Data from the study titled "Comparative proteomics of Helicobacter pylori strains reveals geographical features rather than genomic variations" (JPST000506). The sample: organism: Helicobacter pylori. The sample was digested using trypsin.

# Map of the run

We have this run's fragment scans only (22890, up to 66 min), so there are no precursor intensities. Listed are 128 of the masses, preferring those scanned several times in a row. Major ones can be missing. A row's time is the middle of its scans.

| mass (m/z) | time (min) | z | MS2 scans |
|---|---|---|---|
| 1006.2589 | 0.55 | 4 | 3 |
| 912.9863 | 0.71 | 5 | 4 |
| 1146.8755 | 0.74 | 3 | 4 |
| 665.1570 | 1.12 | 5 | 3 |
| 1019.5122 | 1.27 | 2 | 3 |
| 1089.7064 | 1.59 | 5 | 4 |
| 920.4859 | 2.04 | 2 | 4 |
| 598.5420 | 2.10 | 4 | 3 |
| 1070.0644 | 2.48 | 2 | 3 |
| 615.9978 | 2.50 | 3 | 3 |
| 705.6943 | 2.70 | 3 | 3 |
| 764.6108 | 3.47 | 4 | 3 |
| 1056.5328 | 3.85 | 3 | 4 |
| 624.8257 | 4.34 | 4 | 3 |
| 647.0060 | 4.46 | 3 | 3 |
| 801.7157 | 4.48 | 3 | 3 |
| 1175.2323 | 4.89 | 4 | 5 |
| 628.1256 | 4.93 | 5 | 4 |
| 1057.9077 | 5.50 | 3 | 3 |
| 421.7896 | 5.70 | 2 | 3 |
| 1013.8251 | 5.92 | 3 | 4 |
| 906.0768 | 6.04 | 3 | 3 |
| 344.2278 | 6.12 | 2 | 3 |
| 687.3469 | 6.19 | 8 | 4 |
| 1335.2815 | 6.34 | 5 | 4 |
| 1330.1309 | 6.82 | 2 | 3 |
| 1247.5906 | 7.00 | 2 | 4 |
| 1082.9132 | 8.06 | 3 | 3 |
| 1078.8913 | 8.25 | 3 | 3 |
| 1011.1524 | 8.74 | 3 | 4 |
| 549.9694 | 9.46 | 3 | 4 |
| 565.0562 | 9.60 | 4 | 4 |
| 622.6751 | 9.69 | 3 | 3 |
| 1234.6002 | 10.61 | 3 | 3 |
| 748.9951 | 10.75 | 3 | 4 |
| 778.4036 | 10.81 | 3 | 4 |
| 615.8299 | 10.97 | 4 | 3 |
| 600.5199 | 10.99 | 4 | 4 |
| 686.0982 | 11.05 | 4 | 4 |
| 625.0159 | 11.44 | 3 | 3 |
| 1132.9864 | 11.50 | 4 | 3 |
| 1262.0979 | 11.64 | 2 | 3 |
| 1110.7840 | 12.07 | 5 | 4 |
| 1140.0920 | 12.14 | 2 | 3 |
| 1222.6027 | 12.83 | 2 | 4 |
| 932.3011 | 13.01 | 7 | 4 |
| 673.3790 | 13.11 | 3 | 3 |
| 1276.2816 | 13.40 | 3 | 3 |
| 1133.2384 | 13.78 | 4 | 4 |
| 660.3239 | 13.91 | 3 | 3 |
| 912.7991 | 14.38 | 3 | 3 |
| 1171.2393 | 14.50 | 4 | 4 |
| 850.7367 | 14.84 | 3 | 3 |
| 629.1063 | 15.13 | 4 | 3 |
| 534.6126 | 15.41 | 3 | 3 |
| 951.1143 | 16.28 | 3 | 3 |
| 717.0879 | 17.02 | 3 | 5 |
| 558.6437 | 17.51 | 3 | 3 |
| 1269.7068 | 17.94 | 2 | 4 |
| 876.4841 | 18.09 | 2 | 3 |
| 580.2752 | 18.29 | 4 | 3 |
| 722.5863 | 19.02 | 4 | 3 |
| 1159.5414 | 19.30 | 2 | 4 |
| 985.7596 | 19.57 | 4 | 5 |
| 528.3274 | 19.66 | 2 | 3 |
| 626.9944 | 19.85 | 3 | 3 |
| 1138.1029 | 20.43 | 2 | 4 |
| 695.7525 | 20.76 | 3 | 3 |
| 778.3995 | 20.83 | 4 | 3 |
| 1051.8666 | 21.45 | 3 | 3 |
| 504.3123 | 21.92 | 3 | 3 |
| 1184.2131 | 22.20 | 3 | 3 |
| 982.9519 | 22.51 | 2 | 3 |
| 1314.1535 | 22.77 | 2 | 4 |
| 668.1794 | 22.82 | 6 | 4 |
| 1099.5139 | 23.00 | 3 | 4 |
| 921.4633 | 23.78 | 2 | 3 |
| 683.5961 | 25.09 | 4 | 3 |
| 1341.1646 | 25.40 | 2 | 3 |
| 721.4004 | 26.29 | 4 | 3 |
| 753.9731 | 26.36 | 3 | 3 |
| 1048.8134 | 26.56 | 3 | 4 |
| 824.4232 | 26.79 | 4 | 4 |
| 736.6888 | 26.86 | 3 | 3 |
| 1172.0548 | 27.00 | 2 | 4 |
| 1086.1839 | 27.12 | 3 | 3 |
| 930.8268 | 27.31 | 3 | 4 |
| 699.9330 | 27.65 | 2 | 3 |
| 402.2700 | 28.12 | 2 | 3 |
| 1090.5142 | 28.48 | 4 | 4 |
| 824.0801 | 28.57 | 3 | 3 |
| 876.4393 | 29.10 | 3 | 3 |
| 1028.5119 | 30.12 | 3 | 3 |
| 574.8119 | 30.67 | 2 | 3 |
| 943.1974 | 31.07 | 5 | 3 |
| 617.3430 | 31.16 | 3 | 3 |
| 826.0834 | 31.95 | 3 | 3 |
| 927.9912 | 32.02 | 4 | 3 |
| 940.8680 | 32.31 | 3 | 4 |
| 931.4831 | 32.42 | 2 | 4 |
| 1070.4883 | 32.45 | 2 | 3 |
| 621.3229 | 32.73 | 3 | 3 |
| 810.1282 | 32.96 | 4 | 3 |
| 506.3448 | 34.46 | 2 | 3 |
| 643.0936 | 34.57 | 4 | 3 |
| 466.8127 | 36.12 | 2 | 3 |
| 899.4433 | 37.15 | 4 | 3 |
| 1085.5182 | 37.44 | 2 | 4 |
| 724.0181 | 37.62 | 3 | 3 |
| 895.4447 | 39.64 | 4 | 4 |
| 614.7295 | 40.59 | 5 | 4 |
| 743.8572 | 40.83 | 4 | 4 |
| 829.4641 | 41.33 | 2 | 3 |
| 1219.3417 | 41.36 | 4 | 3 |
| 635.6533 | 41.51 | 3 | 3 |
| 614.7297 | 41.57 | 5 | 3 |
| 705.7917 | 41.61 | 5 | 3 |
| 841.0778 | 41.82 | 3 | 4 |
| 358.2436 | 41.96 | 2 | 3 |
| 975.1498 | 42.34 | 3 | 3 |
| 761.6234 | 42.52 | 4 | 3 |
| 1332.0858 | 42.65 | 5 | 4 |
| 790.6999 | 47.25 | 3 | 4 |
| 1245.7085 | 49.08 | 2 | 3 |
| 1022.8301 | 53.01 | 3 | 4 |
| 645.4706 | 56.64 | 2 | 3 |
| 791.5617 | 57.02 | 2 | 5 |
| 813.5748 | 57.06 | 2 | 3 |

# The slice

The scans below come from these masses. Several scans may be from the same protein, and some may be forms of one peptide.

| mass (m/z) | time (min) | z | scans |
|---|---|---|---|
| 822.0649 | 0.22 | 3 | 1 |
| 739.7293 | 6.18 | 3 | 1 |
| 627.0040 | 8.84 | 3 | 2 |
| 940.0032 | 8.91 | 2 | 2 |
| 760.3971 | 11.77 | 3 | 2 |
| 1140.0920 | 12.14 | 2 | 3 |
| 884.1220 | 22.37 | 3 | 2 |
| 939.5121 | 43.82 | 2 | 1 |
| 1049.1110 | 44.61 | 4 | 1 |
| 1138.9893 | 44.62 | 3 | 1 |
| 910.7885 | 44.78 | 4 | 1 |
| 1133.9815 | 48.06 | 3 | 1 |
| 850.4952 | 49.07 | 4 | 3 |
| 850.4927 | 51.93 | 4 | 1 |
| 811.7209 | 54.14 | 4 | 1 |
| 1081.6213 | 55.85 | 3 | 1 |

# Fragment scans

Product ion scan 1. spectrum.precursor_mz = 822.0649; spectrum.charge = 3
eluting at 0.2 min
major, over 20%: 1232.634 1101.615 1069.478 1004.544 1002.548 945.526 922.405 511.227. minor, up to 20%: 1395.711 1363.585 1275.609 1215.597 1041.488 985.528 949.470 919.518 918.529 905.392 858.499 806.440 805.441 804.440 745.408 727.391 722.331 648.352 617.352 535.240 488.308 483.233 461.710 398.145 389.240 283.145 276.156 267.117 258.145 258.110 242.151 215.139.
Call: unknown

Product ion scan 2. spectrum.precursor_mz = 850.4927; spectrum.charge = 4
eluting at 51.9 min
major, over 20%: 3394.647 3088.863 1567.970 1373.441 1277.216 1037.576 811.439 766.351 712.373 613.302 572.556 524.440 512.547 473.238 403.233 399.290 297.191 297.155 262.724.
Call: RGDGLNVVPFIDIMLVLLAIVLSVSTFIAQGK
P(correct): 0.60
Not ruled out: another sequence or form (confidence 0.40)
Source protein: Biopolymer transport protein ExbD (exbD, A0A1Q2QV09), if the peptide is right
Interpreted peaks:
y4 403.233
y10 1037.576
b6 613.302
b7 +V 712.373
b8 +V 811.439
internal PFID 473.238

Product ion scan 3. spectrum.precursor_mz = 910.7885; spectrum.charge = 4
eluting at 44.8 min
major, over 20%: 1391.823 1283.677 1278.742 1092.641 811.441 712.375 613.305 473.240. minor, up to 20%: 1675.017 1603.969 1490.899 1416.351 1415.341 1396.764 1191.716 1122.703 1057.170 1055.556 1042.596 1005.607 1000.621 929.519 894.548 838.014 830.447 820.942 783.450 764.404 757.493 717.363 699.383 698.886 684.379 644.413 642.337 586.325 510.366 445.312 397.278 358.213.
Call: RGDGLNVVPFIDIMLVLLAIVLSVSTFIAQGKIK
P(correct): 0.99
Not ruled out: none in contention
Source protein: Biopolymer transport protein ExbD (exbD, A0A1Q2QV09)
Interpreted peaks:
y4 445.312
y6 +AQ 644.413
y7 +I 757.493
y9 +TF 1005.607
y10 +S 1092.641
y11 +V 1191.716
y12 +S 1278.742
y13 +L 1391.823
y14 +V 1490.899
y15 +I 1603.969
y16 +A 1675.017
y16²⁺ 838.014
y17²⁺ +L 894.548
y19²⁺ +VL 1000.621
y20²⁺ +L 1057.170
y21²⁺ +M 1122.703
y26²⁺ 1415.341
b6 613.305
b7 +V 712.375
b8 +V 811.441
b10 +PF 1055.556
b12 +ID 1283.677
b12²⁺ 642.337
b13 +I 1396.764
b13²⁺ 698.886
b14²⁺ +M 764.404
b15²⁺ +L 820.942
a7 684.379
a8 783.450
internal PFI 358.213
internal VLLA 397.278
internal PFID 473.240
internal PFIDI 586.325
internal PFIDIM 717.363
b13²⁺ M+1 699.383

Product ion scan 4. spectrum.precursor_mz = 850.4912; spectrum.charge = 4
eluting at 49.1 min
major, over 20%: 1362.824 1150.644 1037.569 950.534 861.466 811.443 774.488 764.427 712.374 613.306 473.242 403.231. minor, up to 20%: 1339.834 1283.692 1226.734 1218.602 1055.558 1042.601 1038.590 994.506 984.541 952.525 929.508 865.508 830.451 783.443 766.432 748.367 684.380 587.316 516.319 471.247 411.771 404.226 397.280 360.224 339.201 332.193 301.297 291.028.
Against scan 3, the neutral mass is about 241.19 Da lighter. Shared peaks include that scan's b6, b7, b8, b10 and b12. Moved by the same mass: that scan's y6 to 403.231 (y4 here), y9 to 764.427 (y7 here), y11 to 950.534 (y9 here), y12 to 1037.569 (y10 here), y13 to 1150.644 (y11 here).
Call: RGDGLNVVPFIDIMLVLLAIVLSVSTFIAQGK
P(correct): 0.90
Not ruled out: none in contention
Source protein: Biopolymer transport protein ExbD (exbD, A0A1Q2QV09)
Interpreted peaks:
y3 +QGK 332.193
y4 +A 403.231
y5 +I 516.319
y7 +TF 764.427
y9 +VS 950.534
y10 +S 1037.569
y11 +L 1150.644
y13 +IV 1362.824
b6 613.306
b7 +V 712.374
b8 +V 811.443
b10 +PF 1055.558
b12 +ID 1283.692
b16-H2O²⁺ 861.466
a7 684.380
internal VLLA 397.280
internal PFID 473.242

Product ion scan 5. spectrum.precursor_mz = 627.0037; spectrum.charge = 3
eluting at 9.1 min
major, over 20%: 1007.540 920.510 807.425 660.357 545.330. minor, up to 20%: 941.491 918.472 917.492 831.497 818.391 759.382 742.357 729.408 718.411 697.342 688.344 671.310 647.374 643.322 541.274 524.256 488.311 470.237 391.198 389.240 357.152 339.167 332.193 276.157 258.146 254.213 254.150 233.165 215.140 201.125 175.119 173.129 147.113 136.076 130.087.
Call: NNQLAFALSLFN[Deamidated]GVLEK
P(correct): 0.99
Not ruled out: none in contention
Source protein: Transcription antitermination protein NusB (nusB, O24853)
Interpreted peaks:
y1 +K 147.113
y2 +E 276.157
y3 +L 389.240
y4 +V 488.311
y5 +G 545.330
y6 +N[Deamidated] 660.357
y7 +F 807.425
y8 +L 920.510
y9 +S 1007.540
b3 +NNQ 357.152
b4 +L 470.237
b5 +A 541.274
b6 +F 688.344
b7 +A 759.382
y1-NH3 130.087
y2-H2O 258.146
b6-NH3 671.310
b7-NH3 742.357
b9-H2O 941.491
internal LS-CO 173.129
internal LS 201.125

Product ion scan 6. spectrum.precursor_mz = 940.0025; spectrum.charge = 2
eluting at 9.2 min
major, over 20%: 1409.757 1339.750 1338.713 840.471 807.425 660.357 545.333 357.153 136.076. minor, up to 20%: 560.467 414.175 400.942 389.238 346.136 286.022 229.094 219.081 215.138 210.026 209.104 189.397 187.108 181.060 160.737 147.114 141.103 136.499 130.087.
Same neutral mass as scan 5, at another charge and at about the same time. Recurring here: scan 5's b3, y1, y3, y5, y6 and y7.
Call: NNQLAFALSLFN[Deamidated]GVLEK
P(correct): 0.99
Not ruled out: none in contention
Source protein: Transcription antitermination protein NusB (nusB, O24853)
Interpreted peaks:
y1 +K 147.114
y3 +LE 389.238
y5 +GV 545.333
y6 +N[Deamidated] 660.357
y7 +F 807.425
y12 1338.713
y13 +A 1409.757
b2 +NN 229.094
b3 +Q 357.153
y1-NH3 130.087

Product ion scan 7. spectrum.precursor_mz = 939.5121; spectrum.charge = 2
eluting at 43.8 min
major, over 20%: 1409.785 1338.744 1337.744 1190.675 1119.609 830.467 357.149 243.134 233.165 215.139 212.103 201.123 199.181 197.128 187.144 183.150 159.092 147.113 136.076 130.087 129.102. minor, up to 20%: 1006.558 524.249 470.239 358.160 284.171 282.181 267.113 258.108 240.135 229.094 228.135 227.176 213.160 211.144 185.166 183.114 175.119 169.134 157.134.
Against scan 5, the neutral mass is about 0.98 Da lighter. Shared peaks include scan 5's b3, b4 and y1. Shifted by that mass: scan 5's y9 to 1006.558.
Call: NNQLAFALSLFNGVLEK
P(correct): 0.90
Not ruled out: none in contention
Source protein: Transcription antitermination protein NusB (nusB, O24853)
Interpreted peaks:
y1 +K 147.113
y9 1006.558
y11 +AL 1190.675
y12 +F 1337.744
b2 +NN 229.094
b3 +Q 357.149
b4 +L 470.239
y1-H2O 129.102
y1-NH3 130.087
b5-NH3 524.249
y12 M+1 1338.744

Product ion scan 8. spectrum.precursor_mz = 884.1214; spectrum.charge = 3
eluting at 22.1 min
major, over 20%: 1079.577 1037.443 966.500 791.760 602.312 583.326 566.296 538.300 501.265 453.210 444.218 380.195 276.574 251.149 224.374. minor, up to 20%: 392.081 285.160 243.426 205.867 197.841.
Call: AGGLGNLIADMLGSDSVIGGHLTPEQK
P(correct): 0.60
Not ruled out: another sequence or form (confidence 0.40)
Source protein: Vacuolating cytotoxin autotransporter (vacA_4, A0AAD1DFG1), if the peptide is right
Interpreted peaks:
y4 501.265
y5 +T 602.312
y9 966.500
y10 +I 1079.577
b7 583.326
b6-NH3 453.210
b7-NH3 566.296
internal HL 251.149

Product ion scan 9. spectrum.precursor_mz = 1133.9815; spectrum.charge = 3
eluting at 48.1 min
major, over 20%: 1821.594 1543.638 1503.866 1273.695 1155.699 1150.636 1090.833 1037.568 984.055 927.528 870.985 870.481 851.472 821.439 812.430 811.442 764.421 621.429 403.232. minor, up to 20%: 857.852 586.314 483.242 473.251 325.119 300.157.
Against scan 4, this peptide measures about 0.99 Da heavier. The peaks in common include that scan's y4, y7, y10 and y11. Moved by the same mass: scan 4's b8 to 812.430.
Call: RGDGLN[Deamidated]VVPFIDIMLVLLAIVLSVSTFIAQGK
P(correct): 0.55
Not ruled out: another sequence or form (confidence 0.45)
Source protein: Biopolymer transport protein ExbD (exbD, A0A1Q2QV09), if the peptide is right
Interpreted peaks:
y4 403.232
y7 +TFI 764.421
y8 +S 851.472
y10 +SV 1037.568
y11 +L 1150.636
b8 812.430
b15²⁺ 821.439
b16²⁺ +V 870.985
b17²⁺ +L 927.528
b18²⁺ +L 984.055

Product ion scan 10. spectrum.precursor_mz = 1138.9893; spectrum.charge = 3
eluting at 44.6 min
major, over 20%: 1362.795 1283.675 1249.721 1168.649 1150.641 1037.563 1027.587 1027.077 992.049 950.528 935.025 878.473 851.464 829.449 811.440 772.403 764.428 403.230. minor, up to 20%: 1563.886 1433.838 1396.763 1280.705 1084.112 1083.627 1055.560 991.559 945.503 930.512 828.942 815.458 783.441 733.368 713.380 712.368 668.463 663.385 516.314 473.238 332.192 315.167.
Relative to scan 4, the neutral mass is about 16.01 Da heavier. Recurring here: scan 4's y3, y4, y5, y7, y9, y10, y11 and y13.
Call: RGDGLNVVPFIDIM[Oxidation]LVLLAIVLSVSTFIAQGK
P(correct): 0.99
Not ruled out: none in contention
Source protein: Biopolymer transport protein ExbD (exbD, A0A1Q2QV09)
Interpreted peaks:
y3 +QGK 332.192
y4 +A 403.230
y5 +I 516.314
y6 +F 663.385
y7 +T 764.428
y8 +S 851.464
y9 +V 950.528
y10 +S 1037.563
y11 +L 1150.641
y12 +V 1249.721
y13 +I 1362.795
y14 +A 1433.838
b7 712.368
b8 +V 811.440
b10 +PF 1055.560
b11 +I 1168.649
b12 +D 1283.675
b13 +I 1396.763
b14²⁺ +M[Oxidation] 772.403
b15²⁺ +L 828.942
b16²⁺ +V 878.473
b17²⁺ +L 935.025
b18²⁺ +L 991.559
b19²⁺ +A 1027.077
b20²⁺ +I 1083.627
y3-NH3 315.167
internal PFID 473.238
b15²⁺ M+1 829.449
b19²⁺ M+1 1027.587

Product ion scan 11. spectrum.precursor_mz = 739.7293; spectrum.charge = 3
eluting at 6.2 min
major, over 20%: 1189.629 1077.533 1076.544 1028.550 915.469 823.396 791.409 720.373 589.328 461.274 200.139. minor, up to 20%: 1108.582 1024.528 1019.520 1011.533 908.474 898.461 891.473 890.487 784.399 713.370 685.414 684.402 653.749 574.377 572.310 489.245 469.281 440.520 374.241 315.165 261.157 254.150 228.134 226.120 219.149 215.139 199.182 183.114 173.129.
Call: VFNQAGLANILGEVAMQSINK
P(correct): 0.99
Not ruled out: none in contention
Source protein: Vacuolating cytotoxin autotransporter (vacA_4, A0AAD1DFG1)
Interpreted peaks:
y2 +NK 261.157
y3 +I 374.241
y4 +S 461.274
y5 +Q 589.328
y6 +M 720.373
y7 +A 791.409
y8 +V 890.487
y9 +E 1019.520
y10 +G 1076.544
y11 +L 1189.629
b4 489.245
b9 915.469
b10 +I 1028.550
y5-NH3 572.310
b7-NH3 713.370
b8-NH3 784.399
b10-NH3 1011.533
a2 219.149
internal NI-CO 200.139
internal NI 228.134
internal SIN 315.165

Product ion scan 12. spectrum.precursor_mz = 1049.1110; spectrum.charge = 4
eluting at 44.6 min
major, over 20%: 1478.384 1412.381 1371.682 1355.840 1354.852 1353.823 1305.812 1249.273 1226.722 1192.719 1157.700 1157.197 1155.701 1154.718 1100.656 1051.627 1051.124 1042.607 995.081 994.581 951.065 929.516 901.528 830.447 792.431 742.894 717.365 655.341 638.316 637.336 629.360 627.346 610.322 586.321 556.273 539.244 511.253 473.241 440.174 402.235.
Call: GDGLNVVPFIDIMLVLLAIVLSVSTFIAQGKIKVSLPNAK
P(correct): 0.90
Not ruled out: none in contention
Source protein: Biopolymer transport protein ExbD (exbD, A0A1Q2QV09)
Interpreted peaks:
y6 629.360
y11 1154.718
y13 +AQ 1353.823
y17²⁺ 901.528
y18²⁺ +V 951.065
y19²⁺ +S 994.581
y20²⁺ +L 1051.124
y21²⁺ +V 1100.656
y22²⁺ +I 1157.197
y23²⁺ +A 1192.719
y24²⁺ +L 1249.273
y25²⁺ +L 1305.812
b6 556.273
b7 +V 655.341
y20-NH3²⁺ 1042.607
b5-NH3 440.174
b6-NH3 539.244
b7-H2O 637.336
b7-NH3 638.316
a7 627.346
internal PFID 473.241
internal PFIDI 586.321
internal PFIDIM 717.365
y19²⁺ M+1 995.081
y20²⁺ M+1 1051.627
y22²⁺ M+1 1157.700

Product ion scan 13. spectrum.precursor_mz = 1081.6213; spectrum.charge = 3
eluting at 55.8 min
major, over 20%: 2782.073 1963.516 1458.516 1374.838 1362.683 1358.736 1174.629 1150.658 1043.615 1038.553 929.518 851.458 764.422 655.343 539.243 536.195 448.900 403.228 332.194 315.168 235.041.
Against scan 4, the neutral mass is about 156.09 Da lighter. The peaks in common include that scan's y3, y4, y7 and y11. Moved by the same mass: that scan's b8 to 655.343 (b7 here).
Call: GDGLNVVPFIDIMLVLLAIVLSVSTFIAQGK
P(correct): 0.60
Not ruled out: another sequence or form (confidence 0.40)
Source protein: Biopolymer transport protein ExbD (exbD, A0A1Q2QV09), if the peptide is right
Interpreted peaks:
y3 +QGK 332.194
y4 +A 403.228
y7 +TFI 764.422
y8 +S 851.458
y11 +LSV 1150.658
b7 655.343
y3-NH3 315.168
b6-NH3 539.243

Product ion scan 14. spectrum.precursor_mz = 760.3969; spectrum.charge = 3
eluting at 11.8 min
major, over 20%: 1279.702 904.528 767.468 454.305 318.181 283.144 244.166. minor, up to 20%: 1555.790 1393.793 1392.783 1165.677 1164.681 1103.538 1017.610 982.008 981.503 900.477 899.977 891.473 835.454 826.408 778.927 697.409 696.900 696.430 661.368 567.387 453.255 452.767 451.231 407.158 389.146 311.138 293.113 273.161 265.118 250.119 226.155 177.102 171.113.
Call: LGFYENYLDFIHAELPLPK
P(correct): 0.99
Not ruled out: none in contention
Source protein: OriC activity response regulator (HK440_03015, A0A2T6NZ40)
Interpreted peaks:
y2 +PK 244.166
y4 +PL 454.305
y5 +L 567.387
y6 +E 696.430
y7 +A 767.468
y8 +H 904.528
y8²⁺ 452.767
y9 +I 1017.610
y10 +F 1164.681
y11 +D 1279.702
y12 +L 1392.783
y12²⁺ 696.900
y14²⁺ +NY 835.454
y15²⁺ +E 899.977
y16²⁺ +Y 981.503
b2 +LG 171.113
b3 +F 318.181
y2-H2O 226.155
internal YE-CO 265.118
internal FY-CO 283.144
internal YE 293.113
internal FY 311.138
internal YEN-H2O 389.146
internal YEN 407.158
internal IHAE 451.231
y15²⁺ M+1 900.477
y16²⁺ M+1 982.008
y10 M+1 1165.677
y12 M+1 1393.793

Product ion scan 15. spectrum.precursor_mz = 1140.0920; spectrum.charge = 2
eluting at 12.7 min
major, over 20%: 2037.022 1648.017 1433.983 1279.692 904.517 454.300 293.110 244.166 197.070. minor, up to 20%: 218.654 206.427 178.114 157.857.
The same neutral mass as scan 14, at another charge. The peaks in common include scan 14's y2, y4, y8 and y11.
Call: LGFYENYLDFIHAELPLPK
P(correct): 0.60
Not ruled out: another sequence or form (confidence 0.40)
Source protein: OriC activity response regulator (HK440_03015, A0A2T6NZ40), if the peptide is right
Interpreted peaks:
y2 +PK 244.166
y4 +PL 454.300
y8 904.517
y11 +DFI 1279.692

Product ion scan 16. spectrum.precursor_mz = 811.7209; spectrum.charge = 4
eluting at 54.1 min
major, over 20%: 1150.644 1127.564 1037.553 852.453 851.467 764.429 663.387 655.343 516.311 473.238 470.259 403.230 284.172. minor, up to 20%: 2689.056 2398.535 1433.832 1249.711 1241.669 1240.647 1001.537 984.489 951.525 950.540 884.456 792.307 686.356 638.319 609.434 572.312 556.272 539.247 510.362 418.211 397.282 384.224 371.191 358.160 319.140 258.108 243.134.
Call: GDGLNVVPFIDIMLVLLAIVLSVSTFIAQGK selected as M+1
P(correct): 0.90
Not ruled out: none in contention
Source protein: Biopolymer transport protein ExbD (exbD, A0A1Q2QV09)
Interpreted peaks:
y4 403.230
y5 +I 516.311
y6 +F 663.387
y7 +T 764.429
y8 +S 851.467
y9 +V 950.540
y10 +S 1037.553
y11 +L 1150.644
y12 +V 1249.711
y14 +AI 1433.832
b6 556.272
b7 +V 655.343
b11 1127.564
b12 +I 1240.647
b6-NH3 539.247
b7-NH3 638.319
internal GLNV 384.224
internal VLLA 397.282
internal PFID 473.238

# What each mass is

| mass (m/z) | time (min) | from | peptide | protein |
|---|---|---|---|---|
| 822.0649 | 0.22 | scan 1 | unlabelled | - |
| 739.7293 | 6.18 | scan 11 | VFNQAGLANILGEVAMQSINK | Vacuolating cytotoxin autotransporter (A0AAD1DFG1) |
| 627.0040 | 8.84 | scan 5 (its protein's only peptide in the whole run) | NNQLAFALSLFN[Deamidated]GVLEK | nusB (rests on one peptide) |
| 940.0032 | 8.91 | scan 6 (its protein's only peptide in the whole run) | NNQLAFALSLFN[Deamidated]GVLEK | nusB (rests on one peptide) |
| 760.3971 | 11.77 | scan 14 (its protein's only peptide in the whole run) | LGFYENYLDFIHAELPLPK | OriC activity response regulator (A0A2T6NZ40) (rests on one peptide) |
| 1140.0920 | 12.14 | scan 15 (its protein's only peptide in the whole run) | LGFYENYLDFIHAELPLPK (uncertain) | OriC activity response regulator (A0A2T6NZ40), if the peptide is right (rests on one peptide) |
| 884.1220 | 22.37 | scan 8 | AGGLGNLIADMLGSDSVIGGHLTPEQK (uncertain) | Vacuolating cytotoxin autotransporter (A0AAD1DFG1), if the peptide is right |
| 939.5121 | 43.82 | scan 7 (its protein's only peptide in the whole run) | NNQLAFALSLFNGVLEK | nusB (rests on one peptide) |
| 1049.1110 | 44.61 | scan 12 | GDGLNVVPFIDIMLVLLAIVLSVSTFIAQGKIKVSLPNAK | exbD |
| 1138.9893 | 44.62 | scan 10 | RGDGLNVVPFIDIM[Oxidation]LVLLAIVLSVSTFIAQGK | exbD |
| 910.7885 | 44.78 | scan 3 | RGDGLNVVPFIDIMLVLLAIVLSVSTFIAQGKIK | exbD |
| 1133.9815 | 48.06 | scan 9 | RGDGLN[Deamidated]VVPFIDIMLVLLAIVLSVSTFIAQGK (uncertain) | exbD, if the peptide is right |
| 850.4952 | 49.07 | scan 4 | RGDGLNVVPFIDIMLVLLAIVLSVSTFIAQGK | exbD |
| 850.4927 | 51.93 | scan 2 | RGDGLNVVPFIDIMLVLLAIVLSVSTFIAQGK (uncertain) | exbD, if the peptide is right |
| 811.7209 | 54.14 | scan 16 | GDGLNVVPFIDIMLVLLAIVLSVSTFIAQGK selected as M+1 | exbD |
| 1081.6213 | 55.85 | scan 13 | GDGLNVVPFIDIMLVLLAIVLSVSTFIAQGK (uncertain) | exbD, if the peptide is right |

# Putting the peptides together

- Scans 3, 4, 10, 12 and 16: 4 peptides of Biopolymer transport protein ExbD (exbD, A0A1Q2QV09). These scans cover residues 6-46 of its 129 residues. Scans 2, 9 and 13 may belong here too.